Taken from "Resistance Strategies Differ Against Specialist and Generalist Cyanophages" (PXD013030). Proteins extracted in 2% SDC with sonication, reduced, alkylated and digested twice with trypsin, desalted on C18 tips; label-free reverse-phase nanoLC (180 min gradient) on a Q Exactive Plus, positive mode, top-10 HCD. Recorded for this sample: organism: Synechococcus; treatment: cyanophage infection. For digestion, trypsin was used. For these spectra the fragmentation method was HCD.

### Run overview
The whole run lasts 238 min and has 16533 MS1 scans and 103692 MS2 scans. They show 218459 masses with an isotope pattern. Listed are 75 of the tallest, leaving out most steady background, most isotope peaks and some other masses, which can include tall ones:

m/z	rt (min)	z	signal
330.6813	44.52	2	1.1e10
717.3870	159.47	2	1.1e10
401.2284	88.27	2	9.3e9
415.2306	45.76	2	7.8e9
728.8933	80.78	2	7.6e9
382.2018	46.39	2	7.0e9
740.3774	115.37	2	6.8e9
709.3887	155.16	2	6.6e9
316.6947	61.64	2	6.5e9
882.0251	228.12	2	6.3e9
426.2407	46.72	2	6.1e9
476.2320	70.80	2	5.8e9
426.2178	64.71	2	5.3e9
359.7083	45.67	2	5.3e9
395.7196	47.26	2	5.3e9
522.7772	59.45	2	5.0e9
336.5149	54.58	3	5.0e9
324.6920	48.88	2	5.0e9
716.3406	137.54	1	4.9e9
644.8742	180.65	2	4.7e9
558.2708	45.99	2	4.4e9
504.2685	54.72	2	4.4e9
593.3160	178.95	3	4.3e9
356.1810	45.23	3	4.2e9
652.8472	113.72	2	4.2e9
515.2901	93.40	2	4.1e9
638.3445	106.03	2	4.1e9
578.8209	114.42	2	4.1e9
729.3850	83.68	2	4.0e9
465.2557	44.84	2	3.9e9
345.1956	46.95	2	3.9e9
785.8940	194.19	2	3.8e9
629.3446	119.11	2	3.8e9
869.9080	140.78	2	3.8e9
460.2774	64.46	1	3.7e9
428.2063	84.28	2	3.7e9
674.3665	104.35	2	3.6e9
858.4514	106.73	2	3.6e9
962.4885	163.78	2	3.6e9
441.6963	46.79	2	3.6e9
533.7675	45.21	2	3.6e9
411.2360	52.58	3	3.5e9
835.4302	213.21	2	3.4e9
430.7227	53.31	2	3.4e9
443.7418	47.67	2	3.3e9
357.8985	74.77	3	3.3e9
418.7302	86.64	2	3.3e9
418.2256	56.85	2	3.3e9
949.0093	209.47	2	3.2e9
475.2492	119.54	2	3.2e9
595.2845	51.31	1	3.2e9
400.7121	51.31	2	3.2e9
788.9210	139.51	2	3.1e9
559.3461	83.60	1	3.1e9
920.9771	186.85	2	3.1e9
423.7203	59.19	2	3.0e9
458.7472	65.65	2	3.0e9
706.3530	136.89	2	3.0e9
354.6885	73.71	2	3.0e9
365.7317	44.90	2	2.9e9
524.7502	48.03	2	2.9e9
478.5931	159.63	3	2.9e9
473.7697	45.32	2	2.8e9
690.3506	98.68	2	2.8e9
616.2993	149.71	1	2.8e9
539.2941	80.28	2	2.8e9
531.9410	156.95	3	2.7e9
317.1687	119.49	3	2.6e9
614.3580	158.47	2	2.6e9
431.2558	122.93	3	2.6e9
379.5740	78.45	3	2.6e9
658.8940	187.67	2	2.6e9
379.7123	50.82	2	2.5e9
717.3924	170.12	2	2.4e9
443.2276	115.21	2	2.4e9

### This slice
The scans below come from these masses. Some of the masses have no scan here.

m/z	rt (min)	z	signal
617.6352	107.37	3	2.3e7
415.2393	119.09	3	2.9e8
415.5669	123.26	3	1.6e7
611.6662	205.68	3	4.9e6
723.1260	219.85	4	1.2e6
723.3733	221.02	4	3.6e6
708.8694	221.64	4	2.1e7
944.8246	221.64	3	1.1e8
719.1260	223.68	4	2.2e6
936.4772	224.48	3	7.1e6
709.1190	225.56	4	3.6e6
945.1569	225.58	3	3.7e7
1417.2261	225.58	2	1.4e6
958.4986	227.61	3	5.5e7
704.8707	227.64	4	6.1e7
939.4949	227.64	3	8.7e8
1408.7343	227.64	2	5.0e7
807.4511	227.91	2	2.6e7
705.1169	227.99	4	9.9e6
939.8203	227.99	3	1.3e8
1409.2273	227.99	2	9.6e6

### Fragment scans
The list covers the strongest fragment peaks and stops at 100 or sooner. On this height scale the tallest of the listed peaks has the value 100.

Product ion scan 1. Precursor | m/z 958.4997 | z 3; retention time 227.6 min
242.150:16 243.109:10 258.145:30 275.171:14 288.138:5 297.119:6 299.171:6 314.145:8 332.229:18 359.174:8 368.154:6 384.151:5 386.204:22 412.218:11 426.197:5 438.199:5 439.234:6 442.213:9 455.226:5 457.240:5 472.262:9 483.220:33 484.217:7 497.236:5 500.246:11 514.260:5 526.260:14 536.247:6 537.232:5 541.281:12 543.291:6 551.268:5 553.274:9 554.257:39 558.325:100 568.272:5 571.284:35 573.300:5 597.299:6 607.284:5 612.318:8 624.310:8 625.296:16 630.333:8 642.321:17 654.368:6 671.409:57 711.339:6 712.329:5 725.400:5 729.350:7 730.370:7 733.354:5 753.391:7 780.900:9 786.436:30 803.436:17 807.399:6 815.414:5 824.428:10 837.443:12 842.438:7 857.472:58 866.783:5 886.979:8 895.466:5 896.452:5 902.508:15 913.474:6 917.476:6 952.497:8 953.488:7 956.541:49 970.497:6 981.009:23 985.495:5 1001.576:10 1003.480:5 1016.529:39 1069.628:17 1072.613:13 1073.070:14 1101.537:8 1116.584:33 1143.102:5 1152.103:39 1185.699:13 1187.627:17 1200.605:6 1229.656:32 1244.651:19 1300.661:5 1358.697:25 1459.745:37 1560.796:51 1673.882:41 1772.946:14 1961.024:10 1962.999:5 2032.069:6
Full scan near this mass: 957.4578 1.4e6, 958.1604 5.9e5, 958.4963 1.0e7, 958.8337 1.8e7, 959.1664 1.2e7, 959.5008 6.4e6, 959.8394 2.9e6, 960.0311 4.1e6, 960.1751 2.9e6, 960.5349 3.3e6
Peak labels: 332.229 y2; 558.325 y4; 671.409 y5; 786.436 y6; 857.472 y7; 956.541 y8; 1069.628 y9; 1229.656 y10; 1358.697 y11; 1459.745 y12; 1560.796 y13; 780.900 y13 2+; 1673.882 y14; 837.443 y14 2+; 1772.946 y15; 886.979 y15 2+; 952.497 y16 2+; 1961.024 y17; 981.009 y17 2+; 1016.529 y18 2+; 1073.070 y19 2+; 1116.584 y20 2+; 1152.103 y21 2+; 1187.627 y22 2+; 1244.651 y23 2+; 258.145 b3; 386.204 b4; 500.246 b5; 571.284 b6; 642.321 b7; 729.350 b8; 842.438 b9; 913.474 b10; 970.497 b11; 1101.537 b12; 1200.605 b13; 1143.102 y21-H2O 2+; 483.220 b5-NH3; 553.274 b6-H2O; 554.257 b6-NH3; 624.310 b7-H2O; 625.296 b7-NH3; 711.339 b8-H2O; 712.329 b8-NH3; 824.428 b9-H2O; 895.466 b10-H2O; 896.452 b10-NH3; 543.291 a6; 242.150 internal-LQ; 243.109 internal-QN; 288.138 internal-GMV; 299.171 internal-GLQ; 314.145 internal-QNA; 359.174 internal-AGMV; 412.218 internal-PEK[Carbamidomethyl]
Putative IDs:
#1 SGLQNAASIAGMVLTTEC[Carbamidomethyl]IVADLPEK[Carbamidomethyl]K, probability 0.65
#2 SGLQNAASIAGMVLTTEC[Carbamidomethyl]IVADLPEKK[Carbamidomethyl], probability 0.05
Too few site-determining ions to place the modification firmly.

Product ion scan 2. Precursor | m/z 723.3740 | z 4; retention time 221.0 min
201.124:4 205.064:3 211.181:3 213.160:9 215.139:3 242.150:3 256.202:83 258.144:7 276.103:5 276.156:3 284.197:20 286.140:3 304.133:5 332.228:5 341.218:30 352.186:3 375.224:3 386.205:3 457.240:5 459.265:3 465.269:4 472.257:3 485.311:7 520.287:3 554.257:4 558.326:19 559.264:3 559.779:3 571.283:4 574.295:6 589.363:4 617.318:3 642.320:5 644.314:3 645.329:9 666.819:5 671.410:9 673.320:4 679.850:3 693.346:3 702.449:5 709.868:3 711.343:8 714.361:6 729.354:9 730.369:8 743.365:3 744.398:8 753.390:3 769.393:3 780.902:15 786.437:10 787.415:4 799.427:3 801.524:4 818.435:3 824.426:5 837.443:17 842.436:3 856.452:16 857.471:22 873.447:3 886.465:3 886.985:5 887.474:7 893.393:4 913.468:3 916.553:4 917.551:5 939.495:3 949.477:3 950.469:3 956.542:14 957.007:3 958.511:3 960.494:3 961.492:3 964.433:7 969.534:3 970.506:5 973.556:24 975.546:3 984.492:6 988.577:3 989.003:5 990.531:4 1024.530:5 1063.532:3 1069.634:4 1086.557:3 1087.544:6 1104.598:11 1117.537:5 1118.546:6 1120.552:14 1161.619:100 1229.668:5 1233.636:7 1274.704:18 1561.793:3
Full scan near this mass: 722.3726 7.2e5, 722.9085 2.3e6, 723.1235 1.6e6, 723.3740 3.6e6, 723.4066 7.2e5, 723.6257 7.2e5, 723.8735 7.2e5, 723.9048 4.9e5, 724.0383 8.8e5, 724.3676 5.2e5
Peak labels: 787.415 y6; 1561.793 y13; 887.474 y15 2+; 258.144 b3; 386.205 b4; 571.283 b6; 642.320 b7; 729.354 b8; 842.436 b9; 913.468 b10; 970.506 b11; 1117.537 b12; 554.257 b6-NH3; 711.343 b8-H2O; 824.426 b9-H2O; 1118.546 b12 M+1
Putative IDs:
#1 SGLQNAASIAGM[Oxidation]VLTTEC[Carbamidomethyl]IVADLPEK[Carboxymethyl]K, probability 0.35

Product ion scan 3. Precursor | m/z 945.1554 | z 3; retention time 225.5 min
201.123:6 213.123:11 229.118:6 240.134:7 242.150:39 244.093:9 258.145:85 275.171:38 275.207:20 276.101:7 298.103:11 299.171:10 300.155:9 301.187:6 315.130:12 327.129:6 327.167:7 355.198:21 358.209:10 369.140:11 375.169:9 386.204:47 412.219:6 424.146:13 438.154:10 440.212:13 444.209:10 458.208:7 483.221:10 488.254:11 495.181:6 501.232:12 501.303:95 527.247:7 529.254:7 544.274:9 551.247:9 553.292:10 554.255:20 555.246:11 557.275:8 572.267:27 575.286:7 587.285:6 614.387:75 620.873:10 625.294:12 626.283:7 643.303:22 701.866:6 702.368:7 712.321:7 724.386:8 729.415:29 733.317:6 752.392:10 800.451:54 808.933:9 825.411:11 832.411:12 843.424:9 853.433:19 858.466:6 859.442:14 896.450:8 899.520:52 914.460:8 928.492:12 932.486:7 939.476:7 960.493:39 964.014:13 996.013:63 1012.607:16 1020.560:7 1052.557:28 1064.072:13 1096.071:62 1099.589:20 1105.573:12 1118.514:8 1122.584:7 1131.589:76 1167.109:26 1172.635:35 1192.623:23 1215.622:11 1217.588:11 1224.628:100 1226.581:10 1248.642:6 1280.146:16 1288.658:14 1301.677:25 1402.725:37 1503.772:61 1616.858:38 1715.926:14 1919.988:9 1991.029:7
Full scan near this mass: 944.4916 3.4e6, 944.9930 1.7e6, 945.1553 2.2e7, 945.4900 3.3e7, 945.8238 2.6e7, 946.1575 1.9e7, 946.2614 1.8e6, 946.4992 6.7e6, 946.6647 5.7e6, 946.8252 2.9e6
Peak labels: 275.207 y2; 501.303 y4; 614.387 y5; 729.415 y6; 800.451 y7; 899.520 y8; 1012.607 y9; 1172.635 y10; 1301.677 y11; 1402.725 y12; 701.866 y12 2+; 1503.772 y13; 752.392 y13 2+; 1616.858 y14; 808.933 y14 2+; 1715.926 y15; 858.466 y15 2+; 1919.988 y17; 960.493 y17 2+; 1991.029 y18; 996.013 y18 2+; 1052.557 y19 2+; 1096.071 y20 2+; 1131.589 y21 2+; 1167.109 y22 2+; 1224.628 y23 2+; 1288.658 y24 2+; 859.442 y24 3+; 258.145 b3; 386.204 b4; 501.232 b5; 572.267 b6; 643.303 b7; 843.424 b9; 914.460 b10; 1118.514 b12; 1217.588 b13; 242.150 y4-H2O 2+; 928.492 y17-CH4SO 2+; 964.014 y18-CH4SO 2+; 1020.560 y19-CH4SO 2+; 1064.072 y20-CH4SO 2+; 1099.589 y21-CH4SO 2+; 1122.584 y21-H2O 2+; 1192.623 y23-CH4SO 2+; 1215.622 y23-H2O 2+; 1280.146 y24-NH3 2+; 240.134 b3-H2O; 483.221 b5-H2O; 554.255 b6-H2O; 555.246 b6-NH3; 625.294 b7-H2O; 626.283 b7-NH3; 712.321 b8-H2O; 825.411 b9-H2O; 896.450 b10-H2O; 358.209 a4; 544.274 a6; 939.476 precursor-NH3 3+; 201.123 internal-SI; 229.118 internal-DL; 244.093 internal-QN[Deamidated]; 276.101 internal-AGM[Oxidation]; 299.171 internal-GLQ; 300.155 internal-ADL; 315.130 internal-QN[Deamidated]A; 355.198 internal-PEK; 375.169 internal-AGM[Oxidation]V; 702.368 y12 2+ M+1
Putative IDs:
#1 SGLQN[Deamidated]AASIAGM[Oxidation]VLTTEC[Carbamidomethyl]IVADLPEKK, probability 0.99

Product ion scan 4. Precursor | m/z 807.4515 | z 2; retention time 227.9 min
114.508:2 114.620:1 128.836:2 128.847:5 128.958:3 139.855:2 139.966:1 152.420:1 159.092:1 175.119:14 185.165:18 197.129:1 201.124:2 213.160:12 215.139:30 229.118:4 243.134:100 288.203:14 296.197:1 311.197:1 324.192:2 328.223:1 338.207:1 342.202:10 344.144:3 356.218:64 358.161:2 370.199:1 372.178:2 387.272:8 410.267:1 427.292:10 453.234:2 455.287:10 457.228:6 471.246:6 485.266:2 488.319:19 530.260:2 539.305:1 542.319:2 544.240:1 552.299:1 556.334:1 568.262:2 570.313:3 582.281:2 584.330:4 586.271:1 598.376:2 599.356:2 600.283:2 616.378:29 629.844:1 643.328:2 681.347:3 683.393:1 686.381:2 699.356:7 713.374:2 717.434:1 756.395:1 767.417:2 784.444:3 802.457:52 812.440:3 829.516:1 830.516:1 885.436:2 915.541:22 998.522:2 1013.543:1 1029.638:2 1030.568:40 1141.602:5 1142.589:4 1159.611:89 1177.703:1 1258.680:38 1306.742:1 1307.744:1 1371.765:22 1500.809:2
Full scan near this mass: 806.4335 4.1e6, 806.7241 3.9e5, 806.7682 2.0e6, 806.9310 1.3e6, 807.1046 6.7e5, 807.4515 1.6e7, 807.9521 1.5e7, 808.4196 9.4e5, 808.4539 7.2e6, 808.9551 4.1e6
Peak labels: 175.119 y1; 288.203 y2; 387.272 y3; 488.319 y4; 616.378 y5; 802.457 y6; 915.541 y7; 1030.568 y8; 1159.611 y9; 1258.680 y10; 629.844 y10 2+; 1371.765 y11; 686.381 y11 2+; 1500.809 y12; 243.134 b2; 356.218 b3; 455.287 b4; 584.330 b5; 699.356 b6; 812.440 b7; 998.522 b8; 599.356 y5-NH3; 784.444 y6-H2O; 1013.543 y8-NH3; 1141.602 y9-H2O; 1142.589 y9-NH3; 338.207 b3-H2O; 681.347 b6-H2O; 215.139 a2; 328.223 a3; 427.292 a4; 556.334 a5; 185.165 internal-LV-CO; 201.124 internal-TV; 213.160 internal-LV; 229.118 internal-VE; 324.192 internal-ELV-H2O; 342.202 internal-ELV; 344.144 internal-VED; 358.161 internal-EDL; 457.228 internal-LVED; 471.246 internal-ELVE; 544.240 internal-EDLW; 159.092 immonium W
Putative IDs:
#1 LELVEDLWQTVLR, probability 0.99

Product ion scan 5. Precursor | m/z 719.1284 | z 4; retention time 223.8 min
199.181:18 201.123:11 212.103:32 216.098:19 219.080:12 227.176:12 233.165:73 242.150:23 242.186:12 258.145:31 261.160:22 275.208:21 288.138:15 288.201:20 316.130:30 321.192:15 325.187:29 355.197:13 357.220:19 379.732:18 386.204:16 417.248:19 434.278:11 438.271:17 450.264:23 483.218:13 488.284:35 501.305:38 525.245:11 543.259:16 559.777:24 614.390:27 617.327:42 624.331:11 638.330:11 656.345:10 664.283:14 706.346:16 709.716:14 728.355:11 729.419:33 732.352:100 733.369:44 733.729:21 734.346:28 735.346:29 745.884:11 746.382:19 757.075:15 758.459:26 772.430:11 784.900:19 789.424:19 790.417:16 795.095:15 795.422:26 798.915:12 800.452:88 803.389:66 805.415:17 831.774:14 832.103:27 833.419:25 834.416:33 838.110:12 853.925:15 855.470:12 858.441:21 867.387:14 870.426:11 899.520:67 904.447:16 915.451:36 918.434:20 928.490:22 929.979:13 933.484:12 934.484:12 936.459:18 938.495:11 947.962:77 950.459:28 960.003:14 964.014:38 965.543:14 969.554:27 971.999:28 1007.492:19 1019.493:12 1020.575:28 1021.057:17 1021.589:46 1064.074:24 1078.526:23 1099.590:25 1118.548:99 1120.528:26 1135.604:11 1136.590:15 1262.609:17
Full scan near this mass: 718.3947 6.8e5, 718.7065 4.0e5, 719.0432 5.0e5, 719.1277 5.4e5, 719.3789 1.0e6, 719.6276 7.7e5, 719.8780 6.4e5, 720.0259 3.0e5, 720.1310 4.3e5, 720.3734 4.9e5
Peak labels: 275.208 y2; 501.305 y4; 614.390 y5; 729.419 y6; 800.452 y7; 899.520 y8; 450.264 y8 2+; 258.145 b3; 386.204 b4; 242.150 y4-H2O 2+; 971.999 y17-H2O 2+; 1064.074 y19-H2O 2+; 483.218 b5-NH3
Putative IDs:
#1 SGLQNAASIAGM[Carbamidomethyl]VLTTEC[Carbamidomethyl]IVADLPEKK, probability 0.25
#2 SGLQNAASIAGMVLTTE[Carbamidomethyl]C[Carbamidomethyl]IVADLPEKK, probability 0.10
Too few site-determining ions to place the modification firmly.

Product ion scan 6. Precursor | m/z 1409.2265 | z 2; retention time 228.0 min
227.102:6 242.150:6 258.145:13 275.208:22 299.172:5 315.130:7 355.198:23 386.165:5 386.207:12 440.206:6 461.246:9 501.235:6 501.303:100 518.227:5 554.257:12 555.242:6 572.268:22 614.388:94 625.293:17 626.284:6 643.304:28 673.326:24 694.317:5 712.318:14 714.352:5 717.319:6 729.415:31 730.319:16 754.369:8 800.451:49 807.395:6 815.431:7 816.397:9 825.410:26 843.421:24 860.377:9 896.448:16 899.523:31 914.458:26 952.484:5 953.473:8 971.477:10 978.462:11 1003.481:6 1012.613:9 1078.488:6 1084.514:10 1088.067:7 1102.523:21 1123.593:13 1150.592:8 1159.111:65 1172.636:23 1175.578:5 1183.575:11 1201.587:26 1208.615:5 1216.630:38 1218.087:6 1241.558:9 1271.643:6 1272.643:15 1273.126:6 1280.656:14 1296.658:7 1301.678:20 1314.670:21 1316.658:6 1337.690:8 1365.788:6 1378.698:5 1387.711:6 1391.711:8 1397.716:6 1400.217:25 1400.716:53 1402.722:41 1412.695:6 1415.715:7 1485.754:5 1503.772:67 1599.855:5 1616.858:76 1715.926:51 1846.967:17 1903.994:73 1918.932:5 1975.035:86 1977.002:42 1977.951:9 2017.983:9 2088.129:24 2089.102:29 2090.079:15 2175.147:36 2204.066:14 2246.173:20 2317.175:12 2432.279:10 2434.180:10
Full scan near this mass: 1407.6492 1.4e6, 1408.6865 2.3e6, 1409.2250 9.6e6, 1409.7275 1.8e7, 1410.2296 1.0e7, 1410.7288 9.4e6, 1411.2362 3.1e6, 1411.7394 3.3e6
Against scan 3, this peptide measures about 16.01 Da lighter. The peaks in common include that scan's y8, y9, y10, y11, y12, y13, y14 and y15. Moved by the same mass, divided by the ion's charge: that scan's b12 to 1102.523, b13 to 1201.587, y17 to 1903.994, y17 2+ to 952.484, y18 to 1975.035.
Peak labels: 275.208 y2; 501.303 y4; 614.388 y5; 729.415 y6; 800.451 y7; 899.523 y8; 1012.613 y9; 1172.636 y10; 1301.678 y11; 1402.722 y12; 1503.772 y13; 1616.858 y14; 1715.926 y15; 1846.967 y16; 1903.994 y17; 952.484 y17 2+; 1975.035 y18; 2088.129 y19; 2175.147 y20; 1088.067 y20 2+; 2246.173 y21; 1123.593 y21 2+; 1159.111 y22 2+; 1216.630 y23 2+; 1280.656 y24 2+; 258.145 b3; 386.207 b4; 501.235 b5; 572.268 b6; 643.304 b7; 843.421 b9; 914.458 b10; 971.477 b11; 1102.523 b12; 1201.587 b13; 1314.670 b14; 1415.715 b15; 1918.932 b19; 2017.983 b20; 2204.066 b22; 1485.754 y13-H2O; 1150.592 y22-NH3 2+; 1271.643 y24-H2O 2+; 554.257 b6-H2O; 555.242 b6-NH3; 625.293 b7-H2O; 626.284 b7-NH3; 712.318 b8-H2O; 825.410 b9-H2O; 896.448 b10-H2O; 953.473 b11-H2O; 1084.514 b12-H2O; 1183.575 b13-H2O; 1296.658 b14-H2O; 1397.716 b15-H2O; 815.431 a9; 1400.217 precursor-H2O 2+; 1400.716 precursor-NH3 2+; 227.102 internal-PE; 242.150 internal-LQ; 299.172 internal-GLQ; 315.130 internal-QN[Deamidated]A; 355.198 internal-PEK; 386.165 internal-QN[Deamidated]AA
Putative IDs:
#1 SGLQN[Deamidated]AASIAGMVLTTEC[Carbamidomethyl]IVADLPEKK, probability 0.99

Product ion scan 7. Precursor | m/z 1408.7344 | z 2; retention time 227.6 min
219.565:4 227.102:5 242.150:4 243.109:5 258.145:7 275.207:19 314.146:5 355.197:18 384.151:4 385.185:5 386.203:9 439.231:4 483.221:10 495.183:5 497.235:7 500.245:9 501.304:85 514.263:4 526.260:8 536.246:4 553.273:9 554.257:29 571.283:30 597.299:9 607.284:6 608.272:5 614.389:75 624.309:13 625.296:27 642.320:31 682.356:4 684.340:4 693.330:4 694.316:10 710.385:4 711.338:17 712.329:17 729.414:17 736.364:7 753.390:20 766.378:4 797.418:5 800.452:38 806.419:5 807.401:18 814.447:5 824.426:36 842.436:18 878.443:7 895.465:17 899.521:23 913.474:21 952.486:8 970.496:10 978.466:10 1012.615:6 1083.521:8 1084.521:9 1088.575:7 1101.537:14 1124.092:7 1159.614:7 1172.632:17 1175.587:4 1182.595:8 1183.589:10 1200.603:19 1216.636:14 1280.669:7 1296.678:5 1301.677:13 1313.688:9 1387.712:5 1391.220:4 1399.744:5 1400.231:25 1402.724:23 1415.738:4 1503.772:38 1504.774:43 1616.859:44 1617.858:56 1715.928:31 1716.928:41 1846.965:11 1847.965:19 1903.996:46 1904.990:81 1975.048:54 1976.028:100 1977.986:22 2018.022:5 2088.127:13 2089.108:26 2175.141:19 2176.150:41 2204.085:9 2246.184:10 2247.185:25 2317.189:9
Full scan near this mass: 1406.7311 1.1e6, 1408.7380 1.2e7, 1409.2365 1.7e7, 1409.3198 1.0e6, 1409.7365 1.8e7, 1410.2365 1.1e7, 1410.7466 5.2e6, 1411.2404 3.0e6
Compared with scan 6, this peptide measures about 0.98 Da lighter. Recurring here: that scan's y12, y13, y14, y15, y16, y17, y20 and y21. Shifted by that mass: scan 6's b5 to 500.245, b6 to 571.283, b7 to 642.320, b9 to 842.436, b10 to 913.474.
Peak labels: 275.207 y2; 501.304 y4; 614.389 y5; 729.414 y6; 800.452 y7; 899.521 y8; 1172.632 y10; 1301.677 y11; 1402.724 y12; 1503.772 y13; 1616.859 y14; 1715.928 y15; 1846.965 y16; 1903.996 y17; 2175.141 y20; 2246.184 y21; 258.145 b3; 386.203 b4; 500.245 b5; 571.283 b6; 642.320 b7; 842.436 b9; 913.474 b10; 970.496 b11; 1101.537 b12; 1200.603 b13; 1313.688 b14; 483.221 b5-NH3; 553.273 b6-H2O; 554.257 b6-NH3; 624.309 b7-H2O; 625.296 b7-NH3; 711.338 b8-H2O; 712.329 b8-NH3; 824.426 b9-H2O; 895.465 b10-H2O; 1083.521 b12-H2O; 1182.595 b13-H2O; 814.447 a9; 227.102 internal-PE; 242.150 internal-LQ; 243.109 internal-QN; 314.146 internal-QNA; 355.197 internal-PEK; 385.185 internal-QNAA; 1084.521 b12-H2O M+1; 1183.589 b13-H2O M+1; 1504.774 y13 M+1; 1617.858 y14 M+1; 1716.928 y15 M+1; 1847.965 y16 M+1; 1904.990 y17 M+1; 2176.150 y20 M+1; 2247.185 y21 M+1
Putative IDs:
#1 SGLQNAASIAGMVLTTEC[Carbamidomethyl]IVADLPEKK, probability 0.99

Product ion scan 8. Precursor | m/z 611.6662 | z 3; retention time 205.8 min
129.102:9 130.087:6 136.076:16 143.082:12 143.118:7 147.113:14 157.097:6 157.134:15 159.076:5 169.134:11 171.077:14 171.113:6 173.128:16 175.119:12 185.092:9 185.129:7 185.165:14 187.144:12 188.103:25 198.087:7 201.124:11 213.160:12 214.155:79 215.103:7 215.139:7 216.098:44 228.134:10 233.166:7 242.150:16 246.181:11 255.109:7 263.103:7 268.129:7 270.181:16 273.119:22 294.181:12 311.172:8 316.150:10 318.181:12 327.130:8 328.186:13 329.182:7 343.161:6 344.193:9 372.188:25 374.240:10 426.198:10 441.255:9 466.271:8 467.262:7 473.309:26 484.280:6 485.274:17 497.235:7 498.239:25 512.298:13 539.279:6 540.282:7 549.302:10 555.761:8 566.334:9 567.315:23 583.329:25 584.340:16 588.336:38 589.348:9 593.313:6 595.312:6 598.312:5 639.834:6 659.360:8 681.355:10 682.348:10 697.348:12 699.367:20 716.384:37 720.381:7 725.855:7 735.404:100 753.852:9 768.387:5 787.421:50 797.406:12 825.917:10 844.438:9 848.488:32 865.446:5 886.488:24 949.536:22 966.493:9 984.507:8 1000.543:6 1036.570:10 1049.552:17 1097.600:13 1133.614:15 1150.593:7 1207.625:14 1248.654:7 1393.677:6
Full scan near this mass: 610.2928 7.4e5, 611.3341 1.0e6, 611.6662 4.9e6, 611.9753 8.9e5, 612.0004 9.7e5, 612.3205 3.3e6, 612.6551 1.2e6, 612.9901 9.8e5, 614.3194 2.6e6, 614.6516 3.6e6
Peak labels: 147.113 y1; 246.181 y2; 374.240 y3; 473.309 y4; 588.336 y5; 735.404 y6; 848.488 y7; 949.536 y8; 1036.570 y9; 1133.614 y10; 567.315 y10 2+; 1248.654 y11; 216.098 b2; 273.119 b3; 372.188 b4; 485.274 b5; 584.340 b6; 699.367 b7; 984.507 b10; 129.102 y1-H2O; 130.087 y1-NH3; 466.271 y8-H2O 2+; 198.087 b2-H2O; 255.109 b3-H2O; 467.262 b5-H2O; 566.334 b6-H2O; 681.355 b7-H2O; 682.348 b7-NH3; 865.446 b9-H2O; 966.493 b10-H2O; 188.103 a2; 344.193 a4; 157.097 internal-GV; 159.076 internal-TG; 185.092 internal-PS; 185.165 internal-VL-CO; 187.144 internal-TL-CO; 213.160 internal-VL; 215.103 internal-VD; 215.139 internal-TL; 228.134 internal-VQ; 263.103 internal-FD; 270.181 internal-GVL; 328.186 internal-LVD; 343.161 internal-DVQ
Putative IDs:
#1 NTGVLVDPSTLFDVQVK via the M+1 peak, probability 0.99

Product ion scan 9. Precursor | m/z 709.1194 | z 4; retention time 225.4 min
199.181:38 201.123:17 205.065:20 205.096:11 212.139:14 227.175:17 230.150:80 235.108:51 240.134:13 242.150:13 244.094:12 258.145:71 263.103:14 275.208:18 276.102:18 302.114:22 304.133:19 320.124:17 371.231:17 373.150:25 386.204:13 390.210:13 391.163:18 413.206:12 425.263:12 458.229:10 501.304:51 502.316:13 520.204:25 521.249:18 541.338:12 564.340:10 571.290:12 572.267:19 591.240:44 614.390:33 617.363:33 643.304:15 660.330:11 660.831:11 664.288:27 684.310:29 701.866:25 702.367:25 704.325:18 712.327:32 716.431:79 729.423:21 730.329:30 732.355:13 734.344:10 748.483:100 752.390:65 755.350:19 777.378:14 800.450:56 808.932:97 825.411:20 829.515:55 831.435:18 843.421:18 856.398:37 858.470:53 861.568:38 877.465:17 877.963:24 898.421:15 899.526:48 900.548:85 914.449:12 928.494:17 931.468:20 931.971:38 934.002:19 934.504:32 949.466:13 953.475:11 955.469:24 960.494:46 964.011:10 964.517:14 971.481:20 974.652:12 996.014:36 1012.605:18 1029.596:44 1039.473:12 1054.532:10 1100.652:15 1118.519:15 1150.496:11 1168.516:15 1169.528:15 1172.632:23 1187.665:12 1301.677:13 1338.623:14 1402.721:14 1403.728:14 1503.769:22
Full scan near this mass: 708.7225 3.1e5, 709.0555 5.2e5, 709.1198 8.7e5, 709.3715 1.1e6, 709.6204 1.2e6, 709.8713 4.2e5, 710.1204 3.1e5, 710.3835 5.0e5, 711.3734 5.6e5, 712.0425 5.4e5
The same neutral mass as scan 3, in a different charge state and at about the same time. Recurring here: scan 3's y12, y12 2+, y13, y13 2+, y14 2+, y15 2+, y17 2+ and y18 2+.
Peak labels: 275.208 y2; 501.304 y4; 614.390 y5; 729.423 y6; 800.450 y7; 899.526 y8; 1012.605 y9; 1172.632 y10; 1301.677 y11; 1402.721 y12; 701.866 y12 2+; 1503.769 y13; 752.390 y13 2+; 808.932 y14 2+; 858.470 y15 2+; 960.494 y17 2+; 996.014 y18 2+; 258.145 b3; 386.204 b4; 572.267 b6; 643.304 b7; 730.329 b8; 843.421 b9; 914.449 b10; 971.481 b11; 1118.519 b12; 242.150 y4-H2O 2+; 928.494 y17-CH4SO 2+; 964.011 y18-CH4SO 2+; 240.134 b3-H2O; 712.327 b8-H2O; 825.411 b9-H2O; 953.475 b11-H2O; 230.150 a3; 201.123 internal-SI; 205.065 internal-GM[Oxidation]; 244.094 internal-QN[Deamidated]; 276.102 internal-AGM[Oxidation]; 304.133 internal-GM[Oxidation]V; 702.367 y12 2+ M+1; 964.517 y18-CH4SO 2+ M+1; 1403.728 y12 M+1
Putative IDs:
#1 SGLQN[Deamidated]AASIAGM[Oxidation]VLTTEC[Carbamidomethyl]IVADLPEKK, probability 0.85

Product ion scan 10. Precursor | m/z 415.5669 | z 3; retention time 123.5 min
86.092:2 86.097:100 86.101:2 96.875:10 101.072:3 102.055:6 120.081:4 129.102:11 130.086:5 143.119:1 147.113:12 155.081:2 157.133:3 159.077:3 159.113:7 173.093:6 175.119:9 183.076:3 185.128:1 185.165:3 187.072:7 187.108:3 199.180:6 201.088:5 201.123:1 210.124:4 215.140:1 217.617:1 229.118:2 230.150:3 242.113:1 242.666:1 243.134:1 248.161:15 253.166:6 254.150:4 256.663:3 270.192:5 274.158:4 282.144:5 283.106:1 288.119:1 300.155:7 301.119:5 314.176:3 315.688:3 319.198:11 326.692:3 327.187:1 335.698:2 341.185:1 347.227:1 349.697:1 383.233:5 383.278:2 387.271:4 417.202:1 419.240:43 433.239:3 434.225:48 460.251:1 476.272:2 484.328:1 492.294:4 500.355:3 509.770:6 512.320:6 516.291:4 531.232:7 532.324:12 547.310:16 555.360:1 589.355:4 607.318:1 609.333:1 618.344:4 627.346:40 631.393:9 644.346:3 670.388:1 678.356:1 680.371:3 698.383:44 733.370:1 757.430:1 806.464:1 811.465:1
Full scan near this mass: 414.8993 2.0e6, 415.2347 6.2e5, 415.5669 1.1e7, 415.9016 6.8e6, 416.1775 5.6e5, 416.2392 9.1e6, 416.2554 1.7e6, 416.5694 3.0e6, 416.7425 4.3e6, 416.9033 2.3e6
Peak labels: 147.113 y1; 248.161 y2; 319.198 y3; 434.225 y4; 217.617 y4 2+; 547.310 y5; 274.158 y5 2+; 618.344 y6; 733.370 y7; 270.192 b2; 383.278 b3; 512.320 b4; 256.663 b4 2+; 627.346 b5; 314.176 b5 2+; 698.383 b6; 349.697 b6 2+; 811.465 b7; 129.102 y1-H2O; 130.086 y1-NH3; 230.150 y2-H2O; 417.202 y4-NH3; 253.166 b2-NH3; 609.333 b5-H2O; 680.371 b6-H2O; 341.185 b6-NH3 2+; 484.328 a4; 670.388 a6; 155.081 internal-AT-H2O; 157.133 internal-AI-CO; 159.077 internal-DA-CO; 173.093 internal-AT; 185.128 internal-AI; 187.072 internal-DA; 201.123 internal-IN[Deamidated]-CO; 215.140 internal-LE-CO; 229.118 internal-IN[Deamidated]; 243.134 internal-LE; 288.119 internal-N[Deamidated]AT; 300.155 internal-DAI; 86.097 immonium L/I; 102.055 immonium E
Putative IDs:
#1 LRLEDAIN[Deamidated]ATK, probability 0.70
#2 LRIEDALN[Deamidated]ATK, probability 0.25
The I/L forms fit the peaks equally well.

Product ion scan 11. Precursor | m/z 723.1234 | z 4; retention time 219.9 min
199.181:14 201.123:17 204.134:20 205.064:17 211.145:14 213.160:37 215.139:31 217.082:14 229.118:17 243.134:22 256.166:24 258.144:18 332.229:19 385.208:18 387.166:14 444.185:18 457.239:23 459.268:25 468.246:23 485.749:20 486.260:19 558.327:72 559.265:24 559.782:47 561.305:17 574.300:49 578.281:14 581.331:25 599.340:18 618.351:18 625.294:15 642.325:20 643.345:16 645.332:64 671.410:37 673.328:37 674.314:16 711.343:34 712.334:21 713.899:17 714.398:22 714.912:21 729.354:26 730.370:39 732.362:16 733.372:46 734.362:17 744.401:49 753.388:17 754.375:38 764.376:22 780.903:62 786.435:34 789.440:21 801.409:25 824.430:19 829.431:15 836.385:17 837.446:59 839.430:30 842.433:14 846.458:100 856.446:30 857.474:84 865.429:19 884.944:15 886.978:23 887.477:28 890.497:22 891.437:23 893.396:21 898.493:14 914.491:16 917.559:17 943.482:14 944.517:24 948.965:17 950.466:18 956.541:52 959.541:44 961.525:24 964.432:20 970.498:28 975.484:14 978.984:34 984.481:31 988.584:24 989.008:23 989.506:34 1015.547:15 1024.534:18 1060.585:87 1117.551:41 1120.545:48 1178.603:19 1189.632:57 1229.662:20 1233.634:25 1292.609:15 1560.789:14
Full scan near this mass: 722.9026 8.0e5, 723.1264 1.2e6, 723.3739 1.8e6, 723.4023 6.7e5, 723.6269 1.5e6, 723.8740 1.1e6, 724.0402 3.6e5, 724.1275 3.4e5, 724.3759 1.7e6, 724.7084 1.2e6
Compared with scan 7, the neutral mass is about 73.01 Da heavier. The peaks in common include that scan's b3, b7, b9 and b11.
Peak labels: 332.229 y2; 558.327 y4; 671.410 y5; 786.435 y6; 857.474 y7; 956.541 y8; 1229.662 y10; 730.370 y12 2+; 1560.789 y13; 780.903 y13 2+; 837.446 y14 2+; 886.978 y15 2+; 989.008 y17 2+; 1024.534 y18 2+; 258.144 b3; 642.325 b7; 729.354 b8; 842.433 b9; 970.498 b11; 385.208 y6-NH3 2+; 625.294 b7-NH3; 711.343 b8-H2O; 712.334 b8-NH3; 824.430 b9-H2O; 887.477 y15 2+ M+1; 989.506 y17 2+ M+1
Putative IDs:
#1 SGLQNAASIAGM[Oxidation]VLTTEC[Carbamidomethyl]IVADLPEK[Carbamidomethyl]K, probability 0.55
#2 SGLQNAASIAGM[Oxidation]VLTTEC[Carbamidomethyl]IVADLPEKK[Carbamidomethyl], probability 0.15
Too few site-determining ions to place the modification firmly.

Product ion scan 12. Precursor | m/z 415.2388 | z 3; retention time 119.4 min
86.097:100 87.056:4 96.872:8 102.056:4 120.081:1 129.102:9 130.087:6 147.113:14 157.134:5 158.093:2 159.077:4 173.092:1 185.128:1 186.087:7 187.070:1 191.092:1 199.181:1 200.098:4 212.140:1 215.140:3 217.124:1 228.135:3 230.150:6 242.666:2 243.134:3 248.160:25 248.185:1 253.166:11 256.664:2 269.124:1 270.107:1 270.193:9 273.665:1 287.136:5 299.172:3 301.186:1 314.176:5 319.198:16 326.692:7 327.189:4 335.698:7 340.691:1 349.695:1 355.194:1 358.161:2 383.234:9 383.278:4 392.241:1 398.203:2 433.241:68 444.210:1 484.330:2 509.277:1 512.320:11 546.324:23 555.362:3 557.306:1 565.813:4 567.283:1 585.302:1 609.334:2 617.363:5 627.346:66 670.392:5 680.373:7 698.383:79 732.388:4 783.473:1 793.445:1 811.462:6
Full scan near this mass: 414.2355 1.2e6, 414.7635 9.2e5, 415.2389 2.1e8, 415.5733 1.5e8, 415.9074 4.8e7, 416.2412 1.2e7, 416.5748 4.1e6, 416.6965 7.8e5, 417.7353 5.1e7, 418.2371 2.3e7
Peak labels: 147.113 y1; 248.160 y2; 319.198 y3; 433.241 y4; 217.124 y4 2+; 546.324 y5; 273.665 y5 2+; 617.363 y6; 732.388 y7; 565.813 y10 2+; 270.193 b2; 383.278 b3; 512.320 b4; 256.664 b4 2+; 627.346 b5; 314.176 b5 2+; 698.383 b6; 349.695 b6 2+; 811.462 b7; 129.102 y1-H2O; 130.087 y1-NH3; 230.150 y2-H2O; 301.186 y3-H2O; 253.166 b2-NH3; 609.334 b5-H2O; 680.373 b6-H2O; 340.691 b6-H2O 2+; 670.392 a6; 783.473 a7; 157.134 internal-AI-CO; 158.093 internal-NA-CO; 159.077 internal-DA-CO; 173.092 internal-AT; 185.128 internal-AI; 186.087 internal-NA; 187.070 internal-DA; 215.140 internal-LE-CO; 228.135 internal-IN; 243.134 internal-LE; 269.124 internal-NAT-H2O; 287.136 internal-NAT; 299.172 internal-AIN; 358.161 internal-LED; 86.097 immonium L/I; 87.056 immonium N; 102.056 immonium E
Putative IDs:
#1 LRLEDAINATK, probability 0.80
#2 LRIEDALNATK, probability 0.20
The I/L forms fit the peaks equally well.

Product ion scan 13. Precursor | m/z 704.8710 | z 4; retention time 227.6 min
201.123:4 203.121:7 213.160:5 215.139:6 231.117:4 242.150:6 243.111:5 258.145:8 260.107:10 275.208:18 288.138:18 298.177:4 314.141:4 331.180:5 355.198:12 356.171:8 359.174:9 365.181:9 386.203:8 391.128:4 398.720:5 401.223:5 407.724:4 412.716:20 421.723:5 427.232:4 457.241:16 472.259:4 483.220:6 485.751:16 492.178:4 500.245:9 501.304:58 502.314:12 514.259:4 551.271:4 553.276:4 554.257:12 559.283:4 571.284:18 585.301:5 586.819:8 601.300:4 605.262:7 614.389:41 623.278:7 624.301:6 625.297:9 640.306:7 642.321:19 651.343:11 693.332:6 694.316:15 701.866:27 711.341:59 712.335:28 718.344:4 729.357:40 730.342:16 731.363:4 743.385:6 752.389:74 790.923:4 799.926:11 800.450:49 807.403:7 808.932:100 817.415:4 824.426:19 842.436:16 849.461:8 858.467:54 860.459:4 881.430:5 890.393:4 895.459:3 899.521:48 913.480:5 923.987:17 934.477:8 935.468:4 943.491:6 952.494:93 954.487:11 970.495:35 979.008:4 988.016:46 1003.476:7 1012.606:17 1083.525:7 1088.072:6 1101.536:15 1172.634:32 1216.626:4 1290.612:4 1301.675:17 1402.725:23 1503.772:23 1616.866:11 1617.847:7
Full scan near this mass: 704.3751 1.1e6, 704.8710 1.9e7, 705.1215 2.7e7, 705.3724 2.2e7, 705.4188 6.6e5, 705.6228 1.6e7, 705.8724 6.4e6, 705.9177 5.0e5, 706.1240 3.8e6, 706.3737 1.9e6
The same neutral mass as scan 7, at another charge and at about the same time. Shared peaks include that scan's y5, y7, y8, y10, y11, y12, y13 and y14.
Peak labels: 275.208 y2; 501.304 y4; 614.389 y5; 800.450 y7; 899.521 y8; 1012.606 y9; 1172.634 y10; 586.819 y10 2+; 1301.675 y11; 651.343 y11 2+; 1402.725 y12; 701.866 y12 2+; 1503.772 y13; 752.389 y13 2+; 1616.866 y14; 808.932 y14 2+; 858.467 y15 2+; 923.987 y16 2+; 952.494 y17 2+; 988.016 y18 2+; 1088.072 y20 2+; 258.145 b3; 386.203 b4; 500.245 b5; 571.284 b6; 642.321 b7; 729.357 b8; 842.436 b9; 913.480 b10; 970.495 b11; 1101.536 b12; 242.150 y4-H2O 2+; 743.385 y13-H2O 2+; 799.926 y14-H2O 2+; 849.461 y15-H2O 2+; 943.491 y17-H2O 2+; 979.008 y18-H2O 2+; 483.220 b5-NH3; 553.276 b6-H2O; 554.257 b6-NH3; 625.297 b7-NH3; 711.341 b8-H2O; 824.426 b9-H2O; 895.459 b10-H2O; 1083.525 b12-H2O; 201.123 internal-SI; 203.121 internal-MV-CO; 213.160 internal-VL; 215.139 internal-LT; 231.117 internal-MV; 260.107 internal-AGM; 288.138 internal-GMV; 355.198 internal-PEK; 359.174 internal-AGMV; 391.128 internal-TEC[Carbamidomethyl]; 401.223 internal-GMVL; 427.232 internal-LQNA; 492.178 internal-TTEC[Carbamidomethyl]
Putative IDs:
#1 SGLQNAASIAGMVLTTEC[Carbamidomethyl]IVADLPEKK, probability 0.99

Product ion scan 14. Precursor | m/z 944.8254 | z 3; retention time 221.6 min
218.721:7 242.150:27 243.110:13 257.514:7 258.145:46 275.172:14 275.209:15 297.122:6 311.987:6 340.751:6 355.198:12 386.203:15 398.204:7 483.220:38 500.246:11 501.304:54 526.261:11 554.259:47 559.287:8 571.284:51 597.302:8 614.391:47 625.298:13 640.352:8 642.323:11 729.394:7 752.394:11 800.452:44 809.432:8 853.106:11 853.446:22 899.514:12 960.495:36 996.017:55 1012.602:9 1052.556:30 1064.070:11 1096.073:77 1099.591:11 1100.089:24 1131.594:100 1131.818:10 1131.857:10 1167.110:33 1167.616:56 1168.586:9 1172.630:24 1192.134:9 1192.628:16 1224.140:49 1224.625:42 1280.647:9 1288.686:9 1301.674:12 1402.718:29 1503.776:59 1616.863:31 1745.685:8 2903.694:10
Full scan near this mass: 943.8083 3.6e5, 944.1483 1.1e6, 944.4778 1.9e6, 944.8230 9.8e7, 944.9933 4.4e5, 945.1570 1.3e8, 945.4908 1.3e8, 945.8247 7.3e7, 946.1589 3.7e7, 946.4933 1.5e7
Relative to scan 3, this peptide measures about 0.99 Da lighter. Shared peaks include that scan's y13 2+, y14, y17 2+, y18 2+, y19 2+, y20 2+, y21 2+ and y22 2+. Shifted by that mass, divided by the ion's charge: that scan's b5 to 500.246, b6 to 571.284, b7 to 642.323, y23 2+ to 1224.140.
Peak labels: 275.209 y2; 501.304 y4; 614.391 y5; 800.452 y7; 899.514 y8; 1012.602 y9; 1172.630 y10; 1301.674 y11; 1402.718 y12; 1503.776 y13; 752.394 y13 2+; 1616.863 y14; 960.495 y17 2+; 996.017 y18 2+; 1052.556 y19 2+; 1096.073 y20 2+; 1131.594 y21 2+; 1167.110 y22 2+; 1224.140 y23 2+; 258.145 b3; 386.203 b4; 500.246 b5; 571.284 b6; 642.323 b7; 242.150 y4-H2O 2+; 1064.070 y20-CH4SO 2+; 1099.591 y21-CH4SO 2+; 1192.134 y23-CH4SO 2+; 483.220 b5-NH3; 554.259 b6-NH3; 625.298 b7-NH3; 243.110 internal-QN; 355.198 internal-PEK; 1100.089 y21-CH4SO 2+ M+1; 1167.616 y22 2+ M+1; 1192.628 y23-CH4SO 2+ M+1
Putative IDs:
#1 SGLQNAASIAGM[Oxidation]VLTTEC[Carbamidomethyl]IVADLPEKK, probability 0.99

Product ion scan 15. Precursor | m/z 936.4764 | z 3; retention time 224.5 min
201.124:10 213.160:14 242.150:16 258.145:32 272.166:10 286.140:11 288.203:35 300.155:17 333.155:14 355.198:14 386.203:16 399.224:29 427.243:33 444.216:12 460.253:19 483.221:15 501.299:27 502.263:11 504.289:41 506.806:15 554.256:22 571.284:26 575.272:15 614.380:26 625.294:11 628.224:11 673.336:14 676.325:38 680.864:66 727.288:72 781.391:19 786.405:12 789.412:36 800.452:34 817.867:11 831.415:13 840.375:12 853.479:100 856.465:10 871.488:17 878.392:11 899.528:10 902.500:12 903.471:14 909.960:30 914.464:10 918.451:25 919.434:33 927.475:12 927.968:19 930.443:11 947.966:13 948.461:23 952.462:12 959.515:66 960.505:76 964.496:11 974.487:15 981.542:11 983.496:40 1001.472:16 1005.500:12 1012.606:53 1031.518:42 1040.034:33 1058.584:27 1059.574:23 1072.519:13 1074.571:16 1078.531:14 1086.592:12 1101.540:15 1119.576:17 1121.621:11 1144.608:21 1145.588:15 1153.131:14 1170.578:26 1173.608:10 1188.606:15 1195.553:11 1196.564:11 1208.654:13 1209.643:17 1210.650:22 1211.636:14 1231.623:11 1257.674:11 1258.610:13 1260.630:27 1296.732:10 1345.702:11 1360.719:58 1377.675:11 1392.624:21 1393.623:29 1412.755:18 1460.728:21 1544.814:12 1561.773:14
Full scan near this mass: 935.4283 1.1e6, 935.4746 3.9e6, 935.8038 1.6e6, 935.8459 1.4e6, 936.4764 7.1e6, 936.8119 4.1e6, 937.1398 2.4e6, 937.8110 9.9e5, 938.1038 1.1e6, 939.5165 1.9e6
Peak labels: 501.299 y4; 614.380 y5; 800.452 y7; 899.528 y8; 1012.606 y9; 506.806 y9 2+; 947.966 y17 2+; 983.496 y18 2+; 1040.034 y19 2+; 1211.636 y23 2+; 1360.719 y26 2+; 258.145 b3; 386.203 b4; 571.284 b6; 1101.540 b12; 242.150 y4-H2O 2+; 1145.588 y10-H2O; 974.487 y18-H2O 2+; 1031.518 y19-NH3 2+; 1074.571 y20-H2O 2+; 483.221 b5-NH3; 554.256 b6-NH3; 625.294 b7-NH3; 286.140 internal-VAD; 300.155 internal-ADL; 355.198 internal-PEK; 399.224 internal-IVAD; 948.461 y17 2+ M+1
Putative IDs:
#1 SGLQNAASIAGMVLTTEC[Trioxidation]IVADLPEKK, probability 0.45

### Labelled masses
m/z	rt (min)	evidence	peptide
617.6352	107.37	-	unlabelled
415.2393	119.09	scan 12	LRLEDAINATK (I or L uncertain)
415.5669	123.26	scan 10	LRLEDAIN[Deamidated]ATK (I or L uncertain)
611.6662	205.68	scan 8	NTGVLVDPSTLFDVQVK via the M+1 peak
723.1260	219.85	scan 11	SGLQNAASIAGM[Oxidation]VLTTEC[Carbamidomethyl]IVADLPEK[Carbamidomethyl]K (uncertain)
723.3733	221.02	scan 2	SGLQNAASIAGM[Oxidation]VLTTEC[Carbamidomethyl]IVADLPEK[Carboxymethyl]K (only a guess)
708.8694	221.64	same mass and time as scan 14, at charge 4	SGLQNAASIAGM[Oxidation]VLTTEC[Carbamidomethyl]IVADLPEKK
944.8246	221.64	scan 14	SGLQNAASIAGM[Oxidation]VLTTEC[Carbamidomethyl]IVADLPEKK
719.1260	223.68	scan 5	SGLQNAASIAGM[Carbamidomethyl]VLTTEC[Carbamidomethyl]IVADLPEKK (only a guess)
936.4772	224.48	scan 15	SGLQNAASIAGMVLTTEC[Trioxidation]IVADLPEKK (only a guess)
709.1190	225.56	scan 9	SGLQN[Deamidated]AASIAGM[Oxidation]VLTTEC[Carbamidomethyl]IVADLPEKK
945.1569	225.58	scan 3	SGLQN[Deamidated]AASIAGM[Oxidation]VLTTEC[Carbamidomethyl]IVADLPEKK
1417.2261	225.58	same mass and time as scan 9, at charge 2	SGLQN[Deamidated]AASIAGM[Oxidation]VLTTEC[Carbamidomethyl]IVADLPEKK
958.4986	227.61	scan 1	SGLQNAASIAGMVLTTEC[Carbamidomethyl]IVADLPEK[Carbamidomethyl]K (uncertain)
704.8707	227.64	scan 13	SGLQNAASIAGMVLTTEC[Carbamidomethyl]IVADLPEKK
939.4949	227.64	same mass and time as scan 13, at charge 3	SGLQNAASIAGMVLTTEC[Carbamidomethyl]IVADLPEKK
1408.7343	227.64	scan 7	SGLQNAASIAGMVLTTEC[Carbamidomethyl]IVADLPEKK
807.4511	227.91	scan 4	LELVEDLWQTVLR
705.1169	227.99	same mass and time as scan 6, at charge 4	SGLQN[Deamidated]AASIAGMVLTTEC[Carbamidomethyl]IVADLPEKK
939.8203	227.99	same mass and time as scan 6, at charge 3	SGLQN[Deamidated]AASIAGMVLTTEC[Carbamidomethyl]IVADLPEKK
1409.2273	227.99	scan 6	SGLQN[Deamidated]AASIAGMVLTTEC[Carbamidomethyl]IVADLPEKK